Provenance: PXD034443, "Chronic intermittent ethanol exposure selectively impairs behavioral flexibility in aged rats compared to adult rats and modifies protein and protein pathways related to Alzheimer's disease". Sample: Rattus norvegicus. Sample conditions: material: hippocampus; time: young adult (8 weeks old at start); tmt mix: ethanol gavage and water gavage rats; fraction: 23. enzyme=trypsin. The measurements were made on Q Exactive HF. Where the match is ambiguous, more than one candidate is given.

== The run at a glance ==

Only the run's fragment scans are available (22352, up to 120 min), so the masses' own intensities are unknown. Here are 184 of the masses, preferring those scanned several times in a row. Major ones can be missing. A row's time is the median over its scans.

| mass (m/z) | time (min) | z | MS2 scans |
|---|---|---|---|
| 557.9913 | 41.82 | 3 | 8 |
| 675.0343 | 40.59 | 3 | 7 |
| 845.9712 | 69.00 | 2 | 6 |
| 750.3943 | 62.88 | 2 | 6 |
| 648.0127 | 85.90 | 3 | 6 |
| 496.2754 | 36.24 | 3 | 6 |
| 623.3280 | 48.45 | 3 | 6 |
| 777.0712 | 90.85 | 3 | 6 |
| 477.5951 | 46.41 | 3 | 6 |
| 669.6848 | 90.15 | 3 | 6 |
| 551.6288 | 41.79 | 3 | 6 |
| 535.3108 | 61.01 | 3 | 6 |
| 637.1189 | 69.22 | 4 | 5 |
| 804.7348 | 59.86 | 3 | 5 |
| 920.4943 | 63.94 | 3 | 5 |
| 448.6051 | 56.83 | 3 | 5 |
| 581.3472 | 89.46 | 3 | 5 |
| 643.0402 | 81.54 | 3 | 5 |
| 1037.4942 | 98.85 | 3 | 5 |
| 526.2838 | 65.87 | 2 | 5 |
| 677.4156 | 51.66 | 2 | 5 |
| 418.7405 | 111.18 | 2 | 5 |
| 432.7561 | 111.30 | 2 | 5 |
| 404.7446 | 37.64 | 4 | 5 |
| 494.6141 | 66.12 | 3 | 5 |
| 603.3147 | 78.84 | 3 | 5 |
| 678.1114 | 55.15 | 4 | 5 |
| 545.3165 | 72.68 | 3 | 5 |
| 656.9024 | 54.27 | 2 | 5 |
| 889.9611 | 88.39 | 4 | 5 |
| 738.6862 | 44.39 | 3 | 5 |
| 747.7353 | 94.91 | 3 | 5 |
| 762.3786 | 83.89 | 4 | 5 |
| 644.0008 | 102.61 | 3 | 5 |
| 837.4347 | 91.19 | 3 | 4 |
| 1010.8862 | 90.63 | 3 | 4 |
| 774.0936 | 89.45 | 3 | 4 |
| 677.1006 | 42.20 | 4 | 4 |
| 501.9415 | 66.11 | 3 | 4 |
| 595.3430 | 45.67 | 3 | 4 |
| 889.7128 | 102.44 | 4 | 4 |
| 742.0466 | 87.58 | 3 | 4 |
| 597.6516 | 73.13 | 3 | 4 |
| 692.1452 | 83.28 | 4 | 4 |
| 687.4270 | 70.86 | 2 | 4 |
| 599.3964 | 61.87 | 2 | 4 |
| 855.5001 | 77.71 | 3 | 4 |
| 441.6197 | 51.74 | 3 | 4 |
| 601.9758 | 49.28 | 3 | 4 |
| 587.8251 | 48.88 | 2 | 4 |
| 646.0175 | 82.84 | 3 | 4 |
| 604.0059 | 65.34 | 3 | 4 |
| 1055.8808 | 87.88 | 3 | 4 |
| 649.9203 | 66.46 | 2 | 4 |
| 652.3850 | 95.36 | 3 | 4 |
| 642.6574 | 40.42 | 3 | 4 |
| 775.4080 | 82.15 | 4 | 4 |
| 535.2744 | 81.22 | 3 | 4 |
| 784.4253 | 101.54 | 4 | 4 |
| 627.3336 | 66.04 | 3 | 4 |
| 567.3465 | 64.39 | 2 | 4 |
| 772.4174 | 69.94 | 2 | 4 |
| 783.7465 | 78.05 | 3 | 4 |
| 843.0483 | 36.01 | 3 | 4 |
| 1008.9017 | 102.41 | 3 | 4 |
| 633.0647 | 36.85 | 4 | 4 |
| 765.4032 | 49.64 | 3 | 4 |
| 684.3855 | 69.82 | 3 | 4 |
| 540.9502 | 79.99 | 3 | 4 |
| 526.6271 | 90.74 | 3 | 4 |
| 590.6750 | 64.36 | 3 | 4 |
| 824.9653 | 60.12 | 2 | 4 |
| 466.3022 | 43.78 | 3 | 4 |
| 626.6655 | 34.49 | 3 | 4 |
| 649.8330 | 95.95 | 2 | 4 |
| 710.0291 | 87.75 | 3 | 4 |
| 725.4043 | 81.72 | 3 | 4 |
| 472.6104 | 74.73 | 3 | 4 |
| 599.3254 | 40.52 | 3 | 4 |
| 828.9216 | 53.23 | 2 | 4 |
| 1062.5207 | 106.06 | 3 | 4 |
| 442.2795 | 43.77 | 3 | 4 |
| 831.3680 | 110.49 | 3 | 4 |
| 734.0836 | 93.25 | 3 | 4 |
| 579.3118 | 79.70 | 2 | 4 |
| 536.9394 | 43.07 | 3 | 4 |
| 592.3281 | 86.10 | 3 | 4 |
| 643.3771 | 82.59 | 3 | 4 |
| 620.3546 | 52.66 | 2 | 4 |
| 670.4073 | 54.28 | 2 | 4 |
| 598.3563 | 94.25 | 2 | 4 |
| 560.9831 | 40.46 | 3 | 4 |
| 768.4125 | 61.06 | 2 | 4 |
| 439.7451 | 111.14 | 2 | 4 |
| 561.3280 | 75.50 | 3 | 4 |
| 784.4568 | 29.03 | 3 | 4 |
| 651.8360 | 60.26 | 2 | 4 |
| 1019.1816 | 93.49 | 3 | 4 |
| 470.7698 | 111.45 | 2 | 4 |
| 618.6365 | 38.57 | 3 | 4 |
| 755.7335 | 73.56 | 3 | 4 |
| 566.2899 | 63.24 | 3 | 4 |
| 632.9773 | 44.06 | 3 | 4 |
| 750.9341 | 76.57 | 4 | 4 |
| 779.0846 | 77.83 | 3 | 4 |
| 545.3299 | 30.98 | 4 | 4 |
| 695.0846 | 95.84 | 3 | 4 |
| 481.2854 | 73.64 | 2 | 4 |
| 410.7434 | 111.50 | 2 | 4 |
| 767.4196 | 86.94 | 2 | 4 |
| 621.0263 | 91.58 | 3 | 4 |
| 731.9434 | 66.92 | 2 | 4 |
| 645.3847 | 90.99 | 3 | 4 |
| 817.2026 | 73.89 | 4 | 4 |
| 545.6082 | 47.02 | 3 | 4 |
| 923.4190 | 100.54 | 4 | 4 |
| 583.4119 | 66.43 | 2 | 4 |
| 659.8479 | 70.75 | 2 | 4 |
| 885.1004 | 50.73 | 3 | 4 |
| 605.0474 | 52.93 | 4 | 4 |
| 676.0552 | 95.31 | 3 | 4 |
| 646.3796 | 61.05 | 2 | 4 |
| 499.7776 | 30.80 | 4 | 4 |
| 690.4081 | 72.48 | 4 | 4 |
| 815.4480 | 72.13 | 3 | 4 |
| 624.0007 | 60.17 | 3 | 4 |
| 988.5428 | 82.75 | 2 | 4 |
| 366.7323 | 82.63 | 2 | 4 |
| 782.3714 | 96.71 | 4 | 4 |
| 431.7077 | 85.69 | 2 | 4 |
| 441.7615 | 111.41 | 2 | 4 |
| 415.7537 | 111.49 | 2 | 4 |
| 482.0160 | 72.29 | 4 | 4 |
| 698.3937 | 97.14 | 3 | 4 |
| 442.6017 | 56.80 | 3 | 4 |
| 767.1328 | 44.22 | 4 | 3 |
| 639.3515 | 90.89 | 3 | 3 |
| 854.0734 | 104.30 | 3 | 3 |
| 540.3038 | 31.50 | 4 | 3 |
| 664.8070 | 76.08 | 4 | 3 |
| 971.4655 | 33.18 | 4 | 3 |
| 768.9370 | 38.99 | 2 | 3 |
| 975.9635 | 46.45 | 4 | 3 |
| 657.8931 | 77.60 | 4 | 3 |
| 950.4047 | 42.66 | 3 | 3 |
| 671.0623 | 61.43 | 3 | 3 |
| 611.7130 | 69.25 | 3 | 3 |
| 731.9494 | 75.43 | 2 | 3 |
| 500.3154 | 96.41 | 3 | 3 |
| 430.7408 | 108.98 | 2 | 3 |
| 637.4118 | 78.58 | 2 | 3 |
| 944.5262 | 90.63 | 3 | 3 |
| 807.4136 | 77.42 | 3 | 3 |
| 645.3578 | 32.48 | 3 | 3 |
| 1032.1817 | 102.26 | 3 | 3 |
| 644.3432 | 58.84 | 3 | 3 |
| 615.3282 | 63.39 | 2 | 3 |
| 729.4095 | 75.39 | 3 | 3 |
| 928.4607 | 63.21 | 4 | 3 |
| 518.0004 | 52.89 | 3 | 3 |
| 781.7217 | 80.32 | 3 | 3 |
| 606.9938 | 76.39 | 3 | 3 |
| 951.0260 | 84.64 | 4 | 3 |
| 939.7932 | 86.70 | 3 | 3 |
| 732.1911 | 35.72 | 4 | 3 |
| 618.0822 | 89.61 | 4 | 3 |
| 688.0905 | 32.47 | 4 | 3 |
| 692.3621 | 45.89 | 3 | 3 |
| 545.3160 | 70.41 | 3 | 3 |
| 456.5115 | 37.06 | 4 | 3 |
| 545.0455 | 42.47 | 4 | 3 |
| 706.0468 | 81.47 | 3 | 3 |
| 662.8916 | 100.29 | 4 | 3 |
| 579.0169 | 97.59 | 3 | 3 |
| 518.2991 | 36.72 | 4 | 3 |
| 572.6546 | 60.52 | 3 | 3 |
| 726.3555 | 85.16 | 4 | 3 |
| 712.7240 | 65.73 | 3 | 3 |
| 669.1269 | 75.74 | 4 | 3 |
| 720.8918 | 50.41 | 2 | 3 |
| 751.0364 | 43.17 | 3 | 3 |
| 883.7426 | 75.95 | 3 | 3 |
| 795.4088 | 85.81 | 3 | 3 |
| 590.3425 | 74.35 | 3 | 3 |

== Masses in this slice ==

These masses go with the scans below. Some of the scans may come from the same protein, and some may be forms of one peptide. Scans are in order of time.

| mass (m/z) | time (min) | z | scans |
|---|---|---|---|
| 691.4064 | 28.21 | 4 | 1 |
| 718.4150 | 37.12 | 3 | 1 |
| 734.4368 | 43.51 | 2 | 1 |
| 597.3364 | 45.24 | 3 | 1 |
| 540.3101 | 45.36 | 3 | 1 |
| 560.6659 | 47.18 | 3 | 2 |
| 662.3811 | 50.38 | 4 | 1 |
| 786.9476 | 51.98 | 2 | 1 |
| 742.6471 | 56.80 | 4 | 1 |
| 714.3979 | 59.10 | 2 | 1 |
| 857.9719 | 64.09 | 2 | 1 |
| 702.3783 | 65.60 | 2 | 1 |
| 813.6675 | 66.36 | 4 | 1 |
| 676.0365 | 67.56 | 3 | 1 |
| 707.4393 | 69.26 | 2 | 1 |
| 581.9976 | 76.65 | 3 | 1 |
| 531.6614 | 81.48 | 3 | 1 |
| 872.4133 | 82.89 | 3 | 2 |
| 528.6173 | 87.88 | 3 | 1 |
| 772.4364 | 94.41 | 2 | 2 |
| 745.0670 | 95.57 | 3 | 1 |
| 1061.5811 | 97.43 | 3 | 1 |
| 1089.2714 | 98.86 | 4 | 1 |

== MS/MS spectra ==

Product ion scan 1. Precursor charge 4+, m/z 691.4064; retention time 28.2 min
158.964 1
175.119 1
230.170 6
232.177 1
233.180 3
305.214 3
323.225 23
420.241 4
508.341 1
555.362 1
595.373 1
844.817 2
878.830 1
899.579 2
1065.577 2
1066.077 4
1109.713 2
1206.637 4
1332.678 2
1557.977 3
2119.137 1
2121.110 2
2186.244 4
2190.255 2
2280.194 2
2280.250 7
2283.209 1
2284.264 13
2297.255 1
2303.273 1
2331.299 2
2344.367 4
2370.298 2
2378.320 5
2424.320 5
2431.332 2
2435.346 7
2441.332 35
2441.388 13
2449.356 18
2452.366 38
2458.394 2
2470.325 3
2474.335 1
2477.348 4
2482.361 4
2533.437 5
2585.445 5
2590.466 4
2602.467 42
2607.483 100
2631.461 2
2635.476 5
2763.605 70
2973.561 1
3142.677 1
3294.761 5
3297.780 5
Peak assignments: no ion series assigned
Peptide: no confident match

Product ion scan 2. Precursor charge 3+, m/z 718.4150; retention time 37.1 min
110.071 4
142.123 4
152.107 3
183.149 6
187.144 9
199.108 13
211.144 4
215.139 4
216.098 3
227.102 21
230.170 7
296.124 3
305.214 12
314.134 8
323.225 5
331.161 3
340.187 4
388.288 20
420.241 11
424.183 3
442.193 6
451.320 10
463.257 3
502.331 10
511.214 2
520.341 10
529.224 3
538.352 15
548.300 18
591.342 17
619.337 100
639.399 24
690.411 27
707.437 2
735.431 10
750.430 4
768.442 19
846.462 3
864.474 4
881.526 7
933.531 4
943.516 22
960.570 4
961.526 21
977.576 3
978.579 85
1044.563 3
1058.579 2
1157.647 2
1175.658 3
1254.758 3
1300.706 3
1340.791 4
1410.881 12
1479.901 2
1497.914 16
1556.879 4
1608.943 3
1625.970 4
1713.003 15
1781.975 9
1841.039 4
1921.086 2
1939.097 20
Peak assignments: internal-PL-CO = 183.15, a2 = 187.14, internal-TP = 199.11, internal-PL = 211.14, b2 = 215.14, internal-SQ = 216.10, internal-PE = 227.10, internal-PES-H2O = 296.12, tag ion = 305.21, internal-PES = 314.13, internal-PLE = 340.19, internal-PESQ = 442.19, y1 = 451.32, y2-H2O = 520.34, internal-PESQS = 529.22, y2 = 538.35, y3 = 639.40, internal-SQSK[TMTpro] = 735.43, y4-H2O = 750.43, y4 = 768.44, y5 = 881.53, y6-H2O = 960.57, internal-PESQSK[TMTpro] = 961.53, y6 = 978.58, b8-H2O = 1157.65, b8 = 1175.66, y7 = 1410.88, y8-H2O = 1479.90, y8 = 1497.91, y9-NH3 = 1608.94, y9 = 1625.97, y10 = 1713.00, y12-H2O = 1921.09, y12 = 1939.10
Peptide: LTPESQSK[TMTpro]PLETSK[TMTpro]
How sure: 0.99
Source protein: Synaptojanin-1 (Synj1, Q62910)

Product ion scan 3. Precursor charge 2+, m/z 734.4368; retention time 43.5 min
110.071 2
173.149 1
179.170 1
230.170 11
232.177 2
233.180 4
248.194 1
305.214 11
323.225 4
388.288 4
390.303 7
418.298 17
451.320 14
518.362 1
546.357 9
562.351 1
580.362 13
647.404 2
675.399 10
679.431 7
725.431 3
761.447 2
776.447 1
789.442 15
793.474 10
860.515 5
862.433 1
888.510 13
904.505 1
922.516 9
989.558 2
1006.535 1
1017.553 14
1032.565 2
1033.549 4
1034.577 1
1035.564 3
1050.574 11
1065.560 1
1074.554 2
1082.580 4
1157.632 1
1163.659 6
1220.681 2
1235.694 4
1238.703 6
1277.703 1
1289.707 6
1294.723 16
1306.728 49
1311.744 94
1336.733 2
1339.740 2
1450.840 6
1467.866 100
Peak assignments: tag ion = 305.21, a1 = 390.30, b1 = 418.30, y1 = 451.32, a2 = 518.36, b2 = 546.36, y2-H2O = 562.35, y2 = 580.36, a3 = 647.40, b3 = 675.40, y3 = 679.43, precursor-H2O++ = 725.43, a4 = 761.45, y4-NH3 = 776.45, b4 = 789.44, y4 = 793.47, a5 = 860.52, b5 = 888.51, y5-H2O = 904.51, y5 = 922.52, a6 = 989.56, b6 = 1017.55, y6-H2O = 1032.57, y6-NH3 = 1033.55, y6 = 1050.57, precursor = 1467.87
Peptide: [TMTpro]-LQENVEK[TMTpro]
How sure: 0.90
Could also be: [TMTpro]-IQENVEK[TMTpro], 0.10
Source protein: Exocyst complex component 7 (Exoc7, O54922)

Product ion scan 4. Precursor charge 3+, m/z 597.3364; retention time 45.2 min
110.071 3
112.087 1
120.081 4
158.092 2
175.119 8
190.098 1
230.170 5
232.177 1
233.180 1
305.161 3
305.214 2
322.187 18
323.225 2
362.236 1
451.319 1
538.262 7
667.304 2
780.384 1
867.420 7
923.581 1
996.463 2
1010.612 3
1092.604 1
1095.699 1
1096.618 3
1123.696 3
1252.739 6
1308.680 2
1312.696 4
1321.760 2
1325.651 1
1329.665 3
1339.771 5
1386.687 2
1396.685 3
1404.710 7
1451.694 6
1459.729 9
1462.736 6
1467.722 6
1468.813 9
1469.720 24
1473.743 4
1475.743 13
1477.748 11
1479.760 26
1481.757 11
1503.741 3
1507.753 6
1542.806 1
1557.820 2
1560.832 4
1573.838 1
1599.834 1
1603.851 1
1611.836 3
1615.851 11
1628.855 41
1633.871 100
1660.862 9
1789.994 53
Peak assignments: Imm-R-NH3 = 112.09, Imm-F = 120.08, y1-NH3 = 158.09, y1 = 175.12, y2-NH3 = 305.16, tag ion = 305.21, y2 = 322.19, b1 = 362.24, y4 = 538.26, y5 = 667.30, y6 = 780.38, y7 = 867.42, b3 = 923.58, y8 = 996.46, b4 = 1010.61, a5 = 1095.70, b5 = 1123.70, b6 = 1252.74, b7-H2O = 1321.76, b7 = 1339.77, b8 = 1468.81, precursor = 1789.99
Peptide: [TMTpro]-GK[TMTpro]ESLESEFR
How sure: 0.99
Source protein: Exocyst complex component 7 (Exoc7, O54922)

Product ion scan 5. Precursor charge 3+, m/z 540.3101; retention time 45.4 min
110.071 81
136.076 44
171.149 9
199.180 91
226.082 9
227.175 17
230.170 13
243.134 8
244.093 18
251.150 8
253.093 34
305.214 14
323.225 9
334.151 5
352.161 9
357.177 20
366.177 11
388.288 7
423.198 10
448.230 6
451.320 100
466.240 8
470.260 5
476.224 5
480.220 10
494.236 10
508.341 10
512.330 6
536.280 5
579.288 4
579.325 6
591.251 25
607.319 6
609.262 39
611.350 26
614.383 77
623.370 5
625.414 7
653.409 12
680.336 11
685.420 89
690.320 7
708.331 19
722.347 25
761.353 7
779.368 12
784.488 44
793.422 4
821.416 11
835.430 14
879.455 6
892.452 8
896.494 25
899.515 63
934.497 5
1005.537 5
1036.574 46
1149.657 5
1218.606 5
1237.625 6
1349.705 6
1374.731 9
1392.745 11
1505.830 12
Peak assignments: Imm-H = 110.07, Imm-Y = 136.08, a2 = 199.18, internal-EN-H2O = 226.08, b2 = 227.18, internal-IE = 243.13, internal-EN = 244.09, internal-LH = 251.15, internal-HD = 253.09, tag ion = 305.21, internal-HDV = 352.16, internal-IEN = 357.18, internal-LHD = 366.18, internal-HDVA = 423.20, y1 = 451.32, b4 = 470.26, internal-NLHD = 480.22, internal-ENLH = 494.24, y2 = 614.38, y3 = 685.42, y4 = 784.49, b7 = 835.43, y5 = 899.52, b8 = 934.50, b9 = 1005.54, y6 = 1036.57, y7 = 1149.66, y9-H2O = 1374.73, y9 = 1392.75, y10 = 1505.83
Peptide: IIENLHDVAYK[TMTpro]
How sure: 0.99
Source protein: Cytochrome b-c1 complex subunit 2, mitochondrial (Uqcrc2, P32551)

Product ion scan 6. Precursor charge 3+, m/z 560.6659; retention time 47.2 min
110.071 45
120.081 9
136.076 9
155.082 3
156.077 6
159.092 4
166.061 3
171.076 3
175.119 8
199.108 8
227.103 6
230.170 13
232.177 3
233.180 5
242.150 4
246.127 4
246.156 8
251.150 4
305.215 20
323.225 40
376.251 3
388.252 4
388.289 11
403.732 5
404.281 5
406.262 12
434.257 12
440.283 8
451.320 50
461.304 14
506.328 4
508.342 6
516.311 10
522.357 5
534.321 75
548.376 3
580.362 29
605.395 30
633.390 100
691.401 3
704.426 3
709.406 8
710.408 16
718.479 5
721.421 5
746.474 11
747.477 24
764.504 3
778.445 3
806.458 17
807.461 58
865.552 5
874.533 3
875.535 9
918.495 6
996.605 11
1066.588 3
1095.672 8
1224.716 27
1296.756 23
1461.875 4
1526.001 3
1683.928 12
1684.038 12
Peak assignments: internal-PE-CO = 199.11, internal-PE = 227.10, internal-LQ = 242.15, tag ion = 305.22, y4++ = 403.73, b1 = 406.26, y1 = 451.32, a2 = 506.33, b2-H2O = 516.31, b2 = 534.32, y2 = 580.36, a3 = 605.40, b3 = 633.39, y3-H2O = 691.40, y3 = 709.41, a4 = 718.48, b4 = 746.47, y4 = 806.46, b5 = 874.53
Peptide: [TMTpro]-TQVLQPEEK[TMTpro]
How sure: 0.99
Source protein: AFG3 like matrix AAA peptidase subunit 2 (Afg3l2, F1LN92)

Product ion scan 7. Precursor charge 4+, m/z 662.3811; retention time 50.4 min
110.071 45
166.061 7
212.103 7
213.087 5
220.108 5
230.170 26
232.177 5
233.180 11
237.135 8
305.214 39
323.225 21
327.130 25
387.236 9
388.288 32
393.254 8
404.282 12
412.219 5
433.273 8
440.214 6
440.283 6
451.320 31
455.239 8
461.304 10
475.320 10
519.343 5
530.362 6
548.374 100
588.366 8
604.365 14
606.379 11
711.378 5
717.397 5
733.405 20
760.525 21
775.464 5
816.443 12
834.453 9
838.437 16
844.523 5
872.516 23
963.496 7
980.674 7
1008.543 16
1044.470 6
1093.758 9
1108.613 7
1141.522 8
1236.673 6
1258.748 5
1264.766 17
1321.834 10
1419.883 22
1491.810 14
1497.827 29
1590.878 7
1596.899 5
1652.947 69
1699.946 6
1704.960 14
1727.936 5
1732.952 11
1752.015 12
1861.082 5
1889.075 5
Peak assignments: tag ion = 305.21, b1 = 404.28, y1 = 451.32, b2 = 475.32, b3 = 604.37, b4 = 733.41, y4 = 760.53, b5-H2O = 816.44, b5 = 834.45, b6 = 963.50
Peptide: [TMTpro]-VAEETEETSSSK[TMTpro]PLVK[TMTpro]
How sure: 0.90
Source protein: Craniofacial development protein 1 (Cfdp1, Q75UQ2)

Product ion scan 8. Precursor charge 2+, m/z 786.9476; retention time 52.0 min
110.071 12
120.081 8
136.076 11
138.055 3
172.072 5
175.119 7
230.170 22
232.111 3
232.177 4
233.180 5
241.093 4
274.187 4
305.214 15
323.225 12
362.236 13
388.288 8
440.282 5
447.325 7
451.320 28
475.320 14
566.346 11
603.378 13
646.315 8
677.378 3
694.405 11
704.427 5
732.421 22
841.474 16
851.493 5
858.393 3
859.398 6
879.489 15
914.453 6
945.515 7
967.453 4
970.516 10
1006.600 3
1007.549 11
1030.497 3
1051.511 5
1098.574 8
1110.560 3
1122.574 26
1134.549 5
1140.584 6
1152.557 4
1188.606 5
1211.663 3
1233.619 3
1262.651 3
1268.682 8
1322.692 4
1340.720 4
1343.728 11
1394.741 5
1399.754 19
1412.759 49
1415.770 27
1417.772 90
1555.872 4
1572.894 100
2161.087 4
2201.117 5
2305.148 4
Peak assignments: Imm-F = 120.08, tag ion = 305.21, b1 = 362.24, a2 = 447.33, y1 = 451.32, b2 = 475.32, y2 = 566.35, b3 = 603.38, y3-NH3 = 677.38, y3 = 694.41, a4 = 704.43, b4 = 732.42, y4 = 841.47, a5 = 851.49, b5 = 879.49, y5 = 970.52, b6 = 1007.55, y6 = 1098.57, b7 = 1122.57, y7 = 1211.66, precursor = 1572.89
Peptide: [TMTpro]-GIQEFQDK[TMTpro]
How sure: 0.99
Source protein: Synaptojanin-1 (Synj1, Q62910)

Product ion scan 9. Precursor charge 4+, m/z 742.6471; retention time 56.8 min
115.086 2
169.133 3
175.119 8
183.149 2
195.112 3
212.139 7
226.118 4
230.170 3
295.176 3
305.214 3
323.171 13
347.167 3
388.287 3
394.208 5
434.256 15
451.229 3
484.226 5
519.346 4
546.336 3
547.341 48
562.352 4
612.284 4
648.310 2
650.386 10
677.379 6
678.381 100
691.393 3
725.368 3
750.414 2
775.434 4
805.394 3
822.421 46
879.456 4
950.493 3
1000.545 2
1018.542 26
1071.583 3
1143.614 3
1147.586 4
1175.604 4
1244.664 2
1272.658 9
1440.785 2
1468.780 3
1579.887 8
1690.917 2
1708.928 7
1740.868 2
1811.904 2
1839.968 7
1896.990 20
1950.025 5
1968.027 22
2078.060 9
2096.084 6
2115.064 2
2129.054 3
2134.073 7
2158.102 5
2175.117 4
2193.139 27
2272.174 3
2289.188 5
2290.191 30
Peak assignments: y1 = 175.12, internal-PP = 195.11, internal-PQ = 226.12, tag ion = 305.21, internal-PPQ = 323.17, y3 = 347.17, internal-PPQA = 394.21, b1 = 434.26, internal-PPQAG = 451.23, y4 = 484.23, a2 = 519.35, b2 = 547.34, internal-EK[TMTpro] = 562.35, y5 = 612.28, internal-PLQHGD = 648.31, a3 = 650.39, b3 = 678.38, internal-EK[TMTpro]E = 691.39, y6 = 725.37, internal-GMEK[TMTpro] = 750.41, b4 = 775.43, y7-NH3 = 805.39, y7 = 822.42, b6 = 1000.55, y9 = 1018.54, b7 = 1071.58, y10 = 1147.59, y11 = 1579.89, y12-H2O = 1690.92, y12 = 1708.93, y13 = 1839.97, y14 = 1896.99, b12 = 1950.03, y15 = 1968.03, y16-H2O = 2078.06, y16 = 2096.08, y17-H2O = 2175.12, y17 = 2193.14, y18-H2O = 2272.17, y18 = 2290.19
Peptide: [TMTpro]-ELMPPQAGMEK[TMTpro]EPVPLQHGDR
How sure: 0.99
Source protein: Deubiquitinating protein VCPIP1 (Vcpip1, Q8CF97)

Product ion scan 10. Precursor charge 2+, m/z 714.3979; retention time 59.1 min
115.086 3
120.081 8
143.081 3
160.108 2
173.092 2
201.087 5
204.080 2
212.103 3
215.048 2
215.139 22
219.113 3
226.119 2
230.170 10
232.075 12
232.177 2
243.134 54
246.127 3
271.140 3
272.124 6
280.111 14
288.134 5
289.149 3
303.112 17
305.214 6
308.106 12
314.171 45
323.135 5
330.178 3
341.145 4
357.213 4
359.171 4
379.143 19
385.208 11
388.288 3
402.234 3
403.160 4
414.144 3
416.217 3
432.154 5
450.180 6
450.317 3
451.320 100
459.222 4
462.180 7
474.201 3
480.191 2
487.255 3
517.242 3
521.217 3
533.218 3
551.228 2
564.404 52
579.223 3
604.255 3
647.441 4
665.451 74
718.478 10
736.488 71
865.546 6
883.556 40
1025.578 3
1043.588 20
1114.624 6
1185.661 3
Peak assignments: internal-AA-CO = 115.09, Imm-F = 120.08, internal-AA = 143.08, internal-AT = 173.09, internal-EA = 201.09, internal-AC[Carbamidomethyl]-CO = 204.08, a2 = 215.14, internal-FA = 219.11, internal-AC[Carbamidomethyl] = 232.08, b2 = 243.13, internal-EAA = 272.12, internal-C[Carbamidomethyl]F-CO = 280.11, internal-AAC[Carbamidomethyl] = 303.11, tag ion = 305.21, internal-C[Carbamidomethyl]F = 308.11, b3 = 314.17, a4 = 357.21, internal-AC[Carbamidomethyl]F = 379.14, b4 = 385.21, internal-EAAC[Carbamidomethyl] = 432.15, internal-AAC[Carbamidomethyl]F = 450.18, y1 = 451.32, internal-C[Carbamidomethyl]FAT = 480.19, y2 = 564.40, y3-H2O = 647.44, y3 = 665.45, y4-H2O = 718.48, y4 = 736.49, y5-H2O = 865.55, y5 = 883.56, y6-H2O = 1025.58, y6 = 1043.59, y7 = 1114.62, y8 = 1185.66
Peptide: IEAAC[Carbamidomethyl]FATIK[TMTpro]
How sure: 0.99
Source protein: Isocitrate dehydrogenase [NAD] subunit alpha, mitochondrial (Idh3a, Q99NA5)

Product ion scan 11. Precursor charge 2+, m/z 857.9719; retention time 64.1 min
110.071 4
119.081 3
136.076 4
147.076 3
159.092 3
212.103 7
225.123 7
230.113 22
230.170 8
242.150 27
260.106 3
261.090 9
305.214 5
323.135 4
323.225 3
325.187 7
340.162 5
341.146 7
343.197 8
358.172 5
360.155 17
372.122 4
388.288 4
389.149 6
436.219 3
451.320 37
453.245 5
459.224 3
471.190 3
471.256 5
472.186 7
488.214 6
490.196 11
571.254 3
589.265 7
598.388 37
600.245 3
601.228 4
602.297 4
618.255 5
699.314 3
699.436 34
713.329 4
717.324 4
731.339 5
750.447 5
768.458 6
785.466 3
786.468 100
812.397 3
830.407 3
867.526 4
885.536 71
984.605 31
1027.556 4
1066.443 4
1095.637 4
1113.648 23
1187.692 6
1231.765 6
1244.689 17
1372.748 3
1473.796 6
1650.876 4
Peak assignments: internal-QT-H2O = 212.10, b2-NH3 = 225.12, internal-QT = 230.11, b2 = 242.15, internal-QM = 260.11, internal-ME = 261.09, tag ion = 305.21, b3-H2O = 325.19, internal-QTQ-H2O = 340.16, b3 = 343.20, internal-QTQ = 358.17, internal-QME = 389.15, y1 = 451.32, b4-H2O = 453.25, internal-MEVV = 459.22, b4 = 471.26, internal-QMEV = 488.21, internal-TQME = 490.20, y2 = 598.39, b5 = 602.30, y3 = 699.44, b6-H2O = 713.33, b6 = 731.34, y4-H2O = 768.46, y4 = 786.47, b7-H2O = 812.40, b7 = 830.41, y5-H2O = 867.53, y5 = 885.54, y6 = 984.61, y7-H2O = 1095.64, y7 = 1113.65, y8 = 1244.69, y9 = 1372.75, y10 = 1473.80
Peptide: IQTQMEVVSTFK[TMTpro]
How sure: 0.99
Source protein: Plasma membrane calcium-transporting ATPase 3 (Atp2b3, Q64568)

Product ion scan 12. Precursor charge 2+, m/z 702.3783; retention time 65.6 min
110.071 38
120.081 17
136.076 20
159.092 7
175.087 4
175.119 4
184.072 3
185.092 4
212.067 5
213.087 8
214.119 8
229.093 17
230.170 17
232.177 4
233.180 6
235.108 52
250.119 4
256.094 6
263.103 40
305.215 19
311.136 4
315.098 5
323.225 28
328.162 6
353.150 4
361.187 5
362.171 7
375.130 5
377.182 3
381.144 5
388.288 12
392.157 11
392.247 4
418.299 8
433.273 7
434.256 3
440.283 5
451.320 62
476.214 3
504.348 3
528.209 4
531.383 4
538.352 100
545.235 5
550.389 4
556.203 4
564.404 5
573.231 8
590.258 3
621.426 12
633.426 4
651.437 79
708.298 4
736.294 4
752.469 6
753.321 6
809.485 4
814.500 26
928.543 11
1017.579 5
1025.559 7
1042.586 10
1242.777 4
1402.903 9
Peak assignments: Imm-F = 120.08, Imm-Y = 136.08, internal-VN = 214.12, internal-NN = 229.09, a2 = 235.11, b2 = 263.10, tag ion = 305.22, internal-VNN = 328.16, internal-FVN = 361.19, b3 = 362.17, internal-NNY = 392.16, y1 = 451.32, b4 = 476.21, y2 = 538.35, b5-NH3 = 573.23, b5 = 590.26, y3-H2O = 633.43, y3 = 651.44, b6-NH3 = 736.29, b6 = 753.32, y4 = 814.50, y5 = 928.54, y6-NH3 = 1025.56, y6 = 1042.59
Peptide: DFVNNYLSK[TMTpro]
How sure: 0.99
Source protein: AFG3 like matrix AAA peptidase subunit 2 (Afg3l2, F1LN92)

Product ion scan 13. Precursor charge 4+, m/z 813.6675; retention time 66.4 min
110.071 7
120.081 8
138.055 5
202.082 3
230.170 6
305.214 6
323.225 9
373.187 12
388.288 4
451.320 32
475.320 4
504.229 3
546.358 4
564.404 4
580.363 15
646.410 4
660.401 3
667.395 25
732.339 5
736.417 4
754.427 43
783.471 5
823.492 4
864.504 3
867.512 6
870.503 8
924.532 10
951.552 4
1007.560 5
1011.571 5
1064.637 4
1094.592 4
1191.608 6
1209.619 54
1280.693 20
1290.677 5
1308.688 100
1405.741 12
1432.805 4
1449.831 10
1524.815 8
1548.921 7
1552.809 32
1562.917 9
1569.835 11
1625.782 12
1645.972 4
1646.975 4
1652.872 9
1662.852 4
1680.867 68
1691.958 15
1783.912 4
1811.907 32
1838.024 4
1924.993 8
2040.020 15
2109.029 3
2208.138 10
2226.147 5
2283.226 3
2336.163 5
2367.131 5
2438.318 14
Peak assignments: Imm-H = 110.07, Imm-F = 120.08, internal-SN = 202.08, tag ion = 305.21, internal-PFQ = 373.19, y1 = 451.32, internal-PFQM = 504.23, y2 = 580.36, b3 = 646.41, y3 = 667.40, internal-PFQMLD = 732.34, y4-H2O = 736.42, y4 = 754.43, b4 = 783.47, y5 = 867.51, b5 = 870.50, y6 = 924.53, b6 = 1007.56, y7 = 1011.57, b7 = 1094.59, b8-H2O = 1191.61, b8 = 1209.62, a9 = 1280.69, b9-H2O = 1290.68, b9 = 1308.69, b10 = 1405.74, a11 = 1524.82, b11 = 1552.81, a12 = 1652.87, b12-H2O = 1662.85, b12 = 1680.87, a13 = 1783.91, b13 = 1811.91, b14 = 1924.99, b15 = 2040.02, b16-H2O = 2109.03, b19-H2O = 2367.13
Peptide: [TMTpro]-VELHSHSDVPFQMLDSNSGLSSEK[TMTpro]
How sure: 0.99
Source protein: Inositol hexakisphosphate kinase 1 (Ip6k1, Q9ESM0)

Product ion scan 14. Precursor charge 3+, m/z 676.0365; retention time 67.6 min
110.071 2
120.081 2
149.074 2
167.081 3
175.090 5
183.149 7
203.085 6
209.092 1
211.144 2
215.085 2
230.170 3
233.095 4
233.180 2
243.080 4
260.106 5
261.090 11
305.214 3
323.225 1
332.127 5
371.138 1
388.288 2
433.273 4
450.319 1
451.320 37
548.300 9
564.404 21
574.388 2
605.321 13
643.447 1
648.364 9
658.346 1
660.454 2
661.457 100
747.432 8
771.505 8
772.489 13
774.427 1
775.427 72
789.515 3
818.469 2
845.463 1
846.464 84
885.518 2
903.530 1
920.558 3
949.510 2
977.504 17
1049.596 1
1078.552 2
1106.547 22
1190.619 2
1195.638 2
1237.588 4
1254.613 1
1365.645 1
Peak assignments: internal-AM-CO = 175.09, internal-PL-CO = 183.15, internal-AM = 203.09, internal-PL = 211.14, internal-ME-CO = 233.10, internal-ME-H2O = 243.08, internal-MQ = 260.11, internal-ME = 261.09, tag ion = 305.21, internal-AME = 332.13, b1 = 433.27, y1 = 451.32, b2 = 548.30, y2 = 564.40, b3 = 605.32, y3-H2O = 643.45, b4-H2O = 658.35, y3 = 661.46, a5 = 747.43, y4-H2O = 771.51, y4-NH3 = 772.49, b5 = 775.43, y4 = 789.52, a6 = 818.47, b6 = 846.46, y5-NH3 = 903.53, y5 = 920.56, a7 = 949.51, b7 = 977.50, y6 = 1049.60, a8 = 1078.55, b8 = 1106.55, b9 = 1237.59, b10 = 1365.65
Peptide: [TMTpro]-QDGAVAMEMQPLK[TMTpro]
How sure: 0.99
Source protein: Plasma membrane calcium-transporting ATPase 3 (Atp2b3, Q64568)

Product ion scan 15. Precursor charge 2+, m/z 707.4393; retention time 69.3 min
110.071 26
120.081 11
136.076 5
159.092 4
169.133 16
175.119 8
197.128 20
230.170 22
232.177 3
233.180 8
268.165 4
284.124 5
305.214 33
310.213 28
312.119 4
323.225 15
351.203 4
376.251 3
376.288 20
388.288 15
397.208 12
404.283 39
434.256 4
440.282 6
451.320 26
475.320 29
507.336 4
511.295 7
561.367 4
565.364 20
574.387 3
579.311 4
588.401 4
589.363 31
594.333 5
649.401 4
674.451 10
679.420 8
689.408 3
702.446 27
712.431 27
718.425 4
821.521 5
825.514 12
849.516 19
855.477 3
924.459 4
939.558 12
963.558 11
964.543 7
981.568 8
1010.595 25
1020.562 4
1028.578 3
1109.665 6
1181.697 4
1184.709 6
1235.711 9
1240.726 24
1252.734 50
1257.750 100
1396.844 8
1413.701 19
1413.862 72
Peak assignments: Imm-F = 120.08, tag ion = 305.21, b1 = 376.25, y1 = 451.32, a4 = 561.37, y3 = 565.36, b4 = 589.36, a5 = 674.45, b5 = 702.45, y4 = 712.43, a6 = 821.52, y5 = 825.51, b6 = 849.52, b8 = 963.56, precursor = 1413.86
Peptide: [TMTpro]-AAAALFGGK[TMTpro]
How sure: 0.95
Source protein: Serine/threonine-protein kinase PLK2 (Plk2, Q9R012)

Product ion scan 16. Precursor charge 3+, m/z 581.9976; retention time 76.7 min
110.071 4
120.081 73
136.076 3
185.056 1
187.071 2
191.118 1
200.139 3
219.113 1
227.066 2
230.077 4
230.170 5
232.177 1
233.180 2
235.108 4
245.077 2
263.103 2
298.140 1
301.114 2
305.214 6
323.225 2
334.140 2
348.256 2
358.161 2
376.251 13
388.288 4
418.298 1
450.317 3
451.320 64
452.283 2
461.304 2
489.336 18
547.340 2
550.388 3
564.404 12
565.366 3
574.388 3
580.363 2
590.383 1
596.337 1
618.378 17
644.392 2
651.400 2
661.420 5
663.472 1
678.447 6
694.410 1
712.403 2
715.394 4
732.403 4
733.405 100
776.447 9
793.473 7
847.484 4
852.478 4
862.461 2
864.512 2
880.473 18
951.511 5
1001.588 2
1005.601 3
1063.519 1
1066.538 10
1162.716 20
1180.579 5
Peak assignments: Imm-F = 120.08, internal-AD = 187.07, internal-FA-CO = 191.12, internal-FA = 219.11, internal-ED-H2O = 227.07, internal-DN = 230.08, internal-DF-CO = 235.11, internal-ED = 245.08, internal-DF = 263.10, internal-ADN = 301.11, tag ion = 305.21, internal-DFA = 334.14, a1 = 348.26, internal-LED = 358.16, b1 = 376.25, y1 = 451.32, b2 = 489.34, y2 = 564.40, a3 = 590.38, b3 = 618.38, y3-NH3 = 661.42, y3 = 678.45, b4-H2O = 715.39, b4 = 733.41, y4-NH3 = 776.45, y4 = 793.47, y5-NH3 = 847.48, a5 = 852.48, b5-H2O = 862.46, y5 = 864.51, b5 = 880.47, b6 = 951.51, b7 = 1066.54, b8 = 1180.58
Peptide: [TMTpro]-ALEDFADNIK[TMTpro]
How sure: 0.99
Source protein: Exocyst complex component 7 (Exoc7, O54922)

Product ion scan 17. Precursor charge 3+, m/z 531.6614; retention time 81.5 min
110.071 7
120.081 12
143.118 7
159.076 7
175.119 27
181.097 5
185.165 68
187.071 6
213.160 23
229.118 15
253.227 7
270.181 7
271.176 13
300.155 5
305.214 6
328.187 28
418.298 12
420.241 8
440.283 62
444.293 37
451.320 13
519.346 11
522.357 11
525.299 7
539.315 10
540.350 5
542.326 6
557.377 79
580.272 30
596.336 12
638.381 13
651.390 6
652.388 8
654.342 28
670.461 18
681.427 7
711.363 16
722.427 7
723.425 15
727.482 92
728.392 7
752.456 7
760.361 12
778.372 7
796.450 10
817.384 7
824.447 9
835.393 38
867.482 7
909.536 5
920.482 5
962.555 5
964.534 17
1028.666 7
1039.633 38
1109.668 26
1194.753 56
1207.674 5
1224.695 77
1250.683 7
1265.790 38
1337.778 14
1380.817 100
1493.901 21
Peak assignments: y1 = 175.12, internal-LGV = 270.18, y2-NH3 = 271.18, internal-LDA = 300.16, tag ion = 305.21, y4 = 444.29, y5-NH3 = 540.35, y5 = 557.38, y6 = 670.46, y7 = 727.48
Peptide: [TMTpro]-VLDAYGLLGVLR
How sure: 0.90
Source protein: Synaptojanin-1 (Synj1, Q62910)

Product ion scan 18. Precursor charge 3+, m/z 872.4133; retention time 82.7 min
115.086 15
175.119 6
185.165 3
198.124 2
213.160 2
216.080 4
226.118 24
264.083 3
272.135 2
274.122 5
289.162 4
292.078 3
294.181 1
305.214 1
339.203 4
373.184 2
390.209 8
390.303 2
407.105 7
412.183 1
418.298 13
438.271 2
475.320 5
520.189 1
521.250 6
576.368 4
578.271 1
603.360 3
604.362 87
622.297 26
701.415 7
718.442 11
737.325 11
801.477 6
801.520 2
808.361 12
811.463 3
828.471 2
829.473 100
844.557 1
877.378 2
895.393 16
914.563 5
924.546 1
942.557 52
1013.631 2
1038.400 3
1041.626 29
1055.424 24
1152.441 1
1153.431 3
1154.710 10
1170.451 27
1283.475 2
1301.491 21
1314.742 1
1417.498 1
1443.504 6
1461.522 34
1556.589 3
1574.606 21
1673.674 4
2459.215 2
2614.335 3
Peak assignments: y1 = 175.12, internal-LV-CO = 185.17, internal-PQ-CO = 198.12, internal-LV = 213.16, internal-PQ = 226.12, internal-C[Carbamidomethyl]M-CO = 264.08, y2-NH3 = 272.14, internal-IC[Carbamidomethyl] = 274.12, y2 = 289.16, internal-C[Carbamidomethyl]M = 292.08, tag ion = 305.21, internal-PQL = 339.20, y3-NH3 = 373.18, y3 = 390.21, a1 = 390.30, internal-C[Carbamidomethyl]MD = 407.11, internal-GEPQ = 412.18, b1 = 418.30, internal-PQLV = 438.27, b2 = 475.32, internal-IC[Carbamidomethyl]MD = 520.19, y4 = 521.25, a3 = 576.37, b3 = 604.36, y5 = 622.30, b4 = 701.42, y6 = 737.33, a5 = 801.48, y7 = 808.36, b5-H2O = 811.46, b5 = 829.47, y8-H2O = 877.38, y8 = 895.39, a6 = 914.56, b6-H2O = 924.55, b6 = 942.56, a7 = 1013.63, y9-NH3 = 1038.40, b7 = 1041.63, y9 = 1055.42, y10-H2O = 1152.44, y10-NH3 = 1153.43, b8 = 1154.71, y10 = 1170.45, y11-H2O = 1283.48, y11 = 1301.49, b9 = 1314.74, y12-H2O = 1443.50, y12 = 1461.52, y13-H2O = 1556.59, y13 = 1574.61, y14 = 1673.67
Peptide: [TMTpro]-IGEPQLVIC[Carbamidomethyl]MDC[Carbamidomethyl]SADTMTNR
How sure: 0.99
Source protein: Adenylate kinase 5 (Ak5, A0A8I6GL77)

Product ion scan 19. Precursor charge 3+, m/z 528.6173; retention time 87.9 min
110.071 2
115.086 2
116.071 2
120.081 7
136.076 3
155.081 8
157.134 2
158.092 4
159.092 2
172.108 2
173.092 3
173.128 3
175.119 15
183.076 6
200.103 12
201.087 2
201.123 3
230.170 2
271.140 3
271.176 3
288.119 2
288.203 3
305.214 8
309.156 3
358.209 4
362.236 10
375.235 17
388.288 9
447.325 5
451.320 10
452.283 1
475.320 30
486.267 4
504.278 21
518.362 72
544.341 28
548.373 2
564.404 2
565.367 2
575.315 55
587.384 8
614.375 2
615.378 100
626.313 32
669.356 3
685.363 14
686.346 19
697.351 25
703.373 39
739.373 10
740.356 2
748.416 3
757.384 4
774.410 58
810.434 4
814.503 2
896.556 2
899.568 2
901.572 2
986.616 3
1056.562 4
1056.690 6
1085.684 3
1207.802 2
Peak assignments: y1-NH3 = 158.09, internal-AQ-CO = 172.11, internal-AE-CO = 173.09, internal-SL-CO = 173.13, y1 = 175.12, internal-AE-H2O = 183.08, internal-AQ = 200.10, internal-AE = 201.09, internal-SL = 201.12, internal-AQA = 271.14, y2-NH3 = 271.18, internal-AES = 288.12, y2 = 288.20, tag ion = 305.21, y3-NH3 = 358.21, b1 = 362.24, y3 = 375.24, a2 = 447.33, b2 = 475.32, y4-H2O = 486.27, y4 = 504.28, y5 = 575.32, b3 = 626.31, a4 = 669.36, y6-H2O = 685.36, y6-NH3 = 686.35, b4 = 697.35, y6 = 703.37, y7-NH3 = 757.38, y7 = 774.41, b5 = 810.43
Peptide: [TMTpro]-GLC[Trioxidation]AIAQAESLR
How sure: 0.90
Source protein: Small ribosomal subunit protein uS3 (Rps3, P62909)

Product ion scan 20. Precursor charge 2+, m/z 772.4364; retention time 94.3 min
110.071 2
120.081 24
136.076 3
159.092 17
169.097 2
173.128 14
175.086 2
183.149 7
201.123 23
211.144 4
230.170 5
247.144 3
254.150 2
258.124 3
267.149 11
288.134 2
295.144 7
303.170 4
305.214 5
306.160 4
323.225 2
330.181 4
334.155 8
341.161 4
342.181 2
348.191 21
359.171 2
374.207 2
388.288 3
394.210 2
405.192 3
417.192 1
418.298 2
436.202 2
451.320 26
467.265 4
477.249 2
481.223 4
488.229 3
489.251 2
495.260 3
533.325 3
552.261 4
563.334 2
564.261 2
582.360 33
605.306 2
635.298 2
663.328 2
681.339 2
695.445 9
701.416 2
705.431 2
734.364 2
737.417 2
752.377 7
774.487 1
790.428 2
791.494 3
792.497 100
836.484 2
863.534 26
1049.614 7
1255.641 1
Peak assignments: Imm-F = 120.08, Imm-W = 159.09, internal-AP = 169.10, a2 = 173.13, internal-PI-CO = 183.15, b2 = 201.12, internal-PI = 211.14, internal-VF = 247.14, internal-WA = 258.12, internal-FF-CO = 267.15, internal-FF = 295.14, tag ion = 305.21, internal-FW-CO = 306.16, b3-H2O = 330.18, internal-FW = 334.16, b3 = 348.19, internal-VFF = 394.21, internal-FWA = 405.19, y1 = 451.32, a4 = 467.27, b4-H2O = 477.25, internal-FFW = 481.22, b4 = 495.26, internal-FFWA = 552.26, y2 = 582.36, b5-H2O = 663.33, b5 = 681.34, y3 = 695.45, b6-H2O = 734.36, b6 = 752.38, y4-H2O = 774.49, y4 = 792.50, y5 = 863.53, y6 = 1049.61
Peptide: TVFFWAPIMK[TMTpro]
How sure: 0.99
Source protein: Mitochondrial pyruvate carrier 2 (Mpc2, P38718)

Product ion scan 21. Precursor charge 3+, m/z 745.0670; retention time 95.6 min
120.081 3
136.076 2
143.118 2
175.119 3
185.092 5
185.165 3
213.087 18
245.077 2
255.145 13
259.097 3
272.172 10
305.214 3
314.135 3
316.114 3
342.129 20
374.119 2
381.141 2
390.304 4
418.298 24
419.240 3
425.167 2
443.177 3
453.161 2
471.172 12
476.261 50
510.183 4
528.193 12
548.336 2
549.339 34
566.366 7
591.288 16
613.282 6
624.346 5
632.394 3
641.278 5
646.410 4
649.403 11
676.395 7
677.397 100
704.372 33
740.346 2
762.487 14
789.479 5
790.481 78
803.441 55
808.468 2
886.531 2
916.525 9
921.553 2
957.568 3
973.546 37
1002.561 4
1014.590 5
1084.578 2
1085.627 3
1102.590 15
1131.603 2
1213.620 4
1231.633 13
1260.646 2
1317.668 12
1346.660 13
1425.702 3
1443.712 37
Peak assignments: Imm-F = 120.08, y1 = 175.12, internal-PD-CO = 185.09, internal-PD = 213.09, internal-DE = 245.08, y2-NH3 = 255.15, y2 = 272.17, tag ion = 305.21, internal-EEG = 316.11, internal-PDE = 342.13, internal-DEE = 374.12, a1 = 390.30, b1 = 418.30, y3 = 419.24, internal-PDEE = 471.17, y4 = 476.26, internal-PDEEG = 528.19, b2 = 549.34, y5 = 591.29, internal-PDEEGI = 641.28, a3 = 649.40, b3 = 677.40, y6 = 704.37, a4 = 762.49, b4 = 790.48, y7 = 803.44, y8 = 916.53, y9 = 973.55, b6 = 1002.56, y10-H2O = 1084.58, y10 = 1102.59, b7 = 1131.60, y11-H2O = 1213.62, y11 = 1231.63, b8 = 1260.65, b9 = 1317.67, y12 = 1346.66, y13-H2O = 1425.70, y13 = 1443.71
Peptide: [TMTpro]-LMQIPDEEGIVIDGFPR
How sure: 0.99
Source protein: Adenylate kinase 5 (Ak5, A0A8I6GL77)

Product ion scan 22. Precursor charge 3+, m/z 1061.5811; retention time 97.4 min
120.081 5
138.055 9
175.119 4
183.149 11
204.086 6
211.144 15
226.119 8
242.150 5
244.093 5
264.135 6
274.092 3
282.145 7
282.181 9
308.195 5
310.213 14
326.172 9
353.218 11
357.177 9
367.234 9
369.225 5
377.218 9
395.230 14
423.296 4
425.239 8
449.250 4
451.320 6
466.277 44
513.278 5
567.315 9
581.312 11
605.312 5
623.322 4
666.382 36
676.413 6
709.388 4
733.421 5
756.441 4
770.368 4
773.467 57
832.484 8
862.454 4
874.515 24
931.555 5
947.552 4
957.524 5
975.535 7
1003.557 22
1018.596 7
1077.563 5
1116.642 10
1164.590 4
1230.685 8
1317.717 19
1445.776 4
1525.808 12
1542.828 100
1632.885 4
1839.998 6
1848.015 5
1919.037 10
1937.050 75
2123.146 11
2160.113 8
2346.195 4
Peak assignments: y1 = 175.12, internal-PL-CO = 183.15, internal-PL = 211.14, internal-PQ = 226.12, b2 = 242.15, internal-QD = 244.09, internal-PPS-H2O = 264.14, internal-PPS = 282.15, internal-PIA = 282.18, internal-PPL = 308.20, internal-PLV = 310.21, internal-DPL = 326.17, internal-PIAA = 353.22, b3 = 357.18, y3 = 369.23, internal-PPSI = 395.23, internal-LVPI = 423.30, internal-DPLV = 425.24, y4-NH3 = 449.25, y4 = 466.28, b5 = 567.32, internal-PIAAPM = 581.31, internal-PMPPSI = 623.32, b6 = 666.38, y6 = 676.41, y7-NH3 = 756.44, y7 = 773.47, y8 = 874.52, b9 = 947.55, y9 = 1003.56, b10 = 1018.60, y10 = 1116.64, y11 = 1230.69, y12 = 1317.72, y13 = 1445.78, y14-NH3 = 1525.81, y14 = 1542.83, y17 = 1840.00, b18-H2O = 1848.02, y18-H2O = 1919.04, y18 = 1937.05
Peptide: LQDPLVPIAAPMPPSIPQSNLETPPLPPPR
How sure: 0.99
Source protein: Synaptojanin-1 (Synj1, Q62910)

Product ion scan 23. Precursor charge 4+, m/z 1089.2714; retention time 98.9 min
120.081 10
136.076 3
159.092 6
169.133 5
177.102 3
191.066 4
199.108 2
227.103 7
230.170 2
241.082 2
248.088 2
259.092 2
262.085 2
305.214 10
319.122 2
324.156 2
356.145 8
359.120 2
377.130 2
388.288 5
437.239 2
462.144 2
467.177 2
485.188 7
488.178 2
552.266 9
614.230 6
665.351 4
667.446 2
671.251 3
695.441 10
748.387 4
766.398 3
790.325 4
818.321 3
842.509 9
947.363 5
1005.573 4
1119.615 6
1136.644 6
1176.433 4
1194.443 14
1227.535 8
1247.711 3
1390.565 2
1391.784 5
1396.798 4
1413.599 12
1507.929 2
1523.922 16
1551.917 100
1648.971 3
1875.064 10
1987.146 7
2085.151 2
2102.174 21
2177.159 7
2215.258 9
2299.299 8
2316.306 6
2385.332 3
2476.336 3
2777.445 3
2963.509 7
Peak assignments: Imm-F = 120.08, Imm-Y = 136.08, Imm-W = 159.09, y2 = 191.07, internal-PE-CO = 199.11, internal-PE = 227.10, internal-EE-H2O = 241.08, y3 = 248.09, internal-EE = 259.09, internal-TC[Carbamidomethyl] = 262.09, tag ion = 305.21, internal-PPE = 324.16, internal-PEE = 356.15, y4-H2O = 359.12, y4 = 377.13, internal-PPEI = 437.24, internal-C[Carbamidomethyl]WD = 462.14, internal-PEEE = 485.19, internal-WDAD = 488.18, internal-PPEID = 552.27, internal-PEEEE = 614.23, internal-PPEIDI = 665.35, a4 = 667.45, internal-PEEEEG = 671.25, b4 = 695.44, b5 = 842.51, b6 = 1005.57, b7 = 1119.62, y11-H2O = 1176.43, y11 = 1194.44, y13 = 1390.57, a8 = 1523.92, b8 = 1551.92, b9 = 1648.97, b11 = 1875.06, b13-H2O = 2085.15, b15-H2O = 2299.30
Peptide: [TMTpro]-PPPVFYNK[TMTpro]PPEIDITC[Carbamidomethyl]WDADPVPEEEEGFEGGD
How sure: 0.90
Source protein: Drebrin (Dbn1, Q07266)

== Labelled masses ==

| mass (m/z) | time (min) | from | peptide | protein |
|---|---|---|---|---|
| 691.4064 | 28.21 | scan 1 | unassigned | - |
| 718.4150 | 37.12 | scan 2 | LTPESQSK[TMTpro]PLETSK[TMTpro] | Synj1 |
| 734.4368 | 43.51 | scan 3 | [TMTpro]-LQENVEK[TMTpro] | Exoc7 |
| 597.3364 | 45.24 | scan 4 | [TMTpro]-GK[TMTpro]ESLESEFR | Exoc7 |
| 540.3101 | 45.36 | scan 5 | IIENLHDVAYK[TMTpro] | Uqcrc2 |
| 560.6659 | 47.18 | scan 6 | [TMTpro]-TQVLQPEEK[TMTpro] | Afg3l2 |
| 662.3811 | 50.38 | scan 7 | [TMTpro]-VAEETEETSSSK[TMTpro]PLVK[TMTpro] | Cfdp1 |
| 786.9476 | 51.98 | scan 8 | [TMTpro]-GIQEFQDK[TMTpro] | Synj1 |
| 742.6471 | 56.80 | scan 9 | [TMTpro]-ELMPPQAGMEK[TMTpro]EPVPLQHGDR | Vcpip1 |
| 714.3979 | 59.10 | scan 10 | IEAAC[Carbamidomethyl]FATIK[TMTpro] | Idh3a |
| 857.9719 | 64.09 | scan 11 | IQTQMEVVSTFK[TMTpro] | Atp2b3 |
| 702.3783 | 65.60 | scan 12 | DFVNNYLSK[TMTpro] | Afg3l2 |
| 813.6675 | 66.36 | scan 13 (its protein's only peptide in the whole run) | [TMTpro]-VELHSHSDVPFQMLDSNSGLSSEK[TMTpro] | Ip6k1 (rests on one peptide) |
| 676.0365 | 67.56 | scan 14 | [TMTpro]-QDGAVAMEMQPLK[TMTpro] | Atp2b3 |
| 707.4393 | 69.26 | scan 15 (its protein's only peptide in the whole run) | [TMTpro]-AAAALFGGK[TMTpro] | Plk2 (rests on one peptide) |
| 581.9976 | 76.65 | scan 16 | [TMTpro]-ALEDFADNIK[TMTpro] | Exoc7 |
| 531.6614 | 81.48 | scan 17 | [TMTpro]-VLDAYGLLGVLR | Synj1 |
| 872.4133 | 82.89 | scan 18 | [TMTpro]-IGEPQLVIC[Carbamidomethyl]MDC[Carbamidomethyl]SADTMTNR | Ak5 |
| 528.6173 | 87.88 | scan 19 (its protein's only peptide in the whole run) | [TMTpro]-GLC[Trioxidation]AIAQAESLR | Rps3 (rests on one peptide) |
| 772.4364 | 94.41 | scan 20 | TVFFWAPIMK[TMTpro] | Mpc2 |
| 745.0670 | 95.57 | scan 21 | [TMTpro]-LMQIPDEEGIVIDGFPR | Ak5 |
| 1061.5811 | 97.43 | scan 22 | LQDPLVPIAAPMPPSIPQSNLETPPLPPPR | Synj1 |
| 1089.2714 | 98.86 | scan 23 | [TMTpro]-PPPVFYNK[TMTpro]PPEIDITC[Carbamidomethyl]WDADPVPEEEEGFEGGD | Dbn1 |

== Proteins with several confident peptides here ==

- Scans 2, 8, 17 and 22: 4 peptides of Synaptojanin-1 (Synj1, Q62910). These scans cover residues 56-67, 570-577, 1216-1229 and 1257-1286 of its 1574 residues.
- Scans 3, 4 and 16: 3 peptides of Exocyst complex component 7 (Exoc7, O54922). These scans cover residues 73-79, 146-155 and 393-402 of its 653 residues.
- Scans 6 and 12: 2 peptides of AFG3 like matrix AAA peptidase subunit 2 (Afg3l2, F1LN92). These scans cover residues 173-181 and 559-567 of its 802 residues.
- Scans 11 and 14: 2 peptides of Plasma membrane calcium-transporting ATPase 3 (Atp2b3, Q64568). These scans cover residues 323-335 and 1111-1122 of its 1258 residues.
- Scans 18 and 21: 2 peptides of Adenylate kinase 5 (Ak5, A0A8I6GL77). These scans cover residues 262-278 and 533-552 of its 618 residues.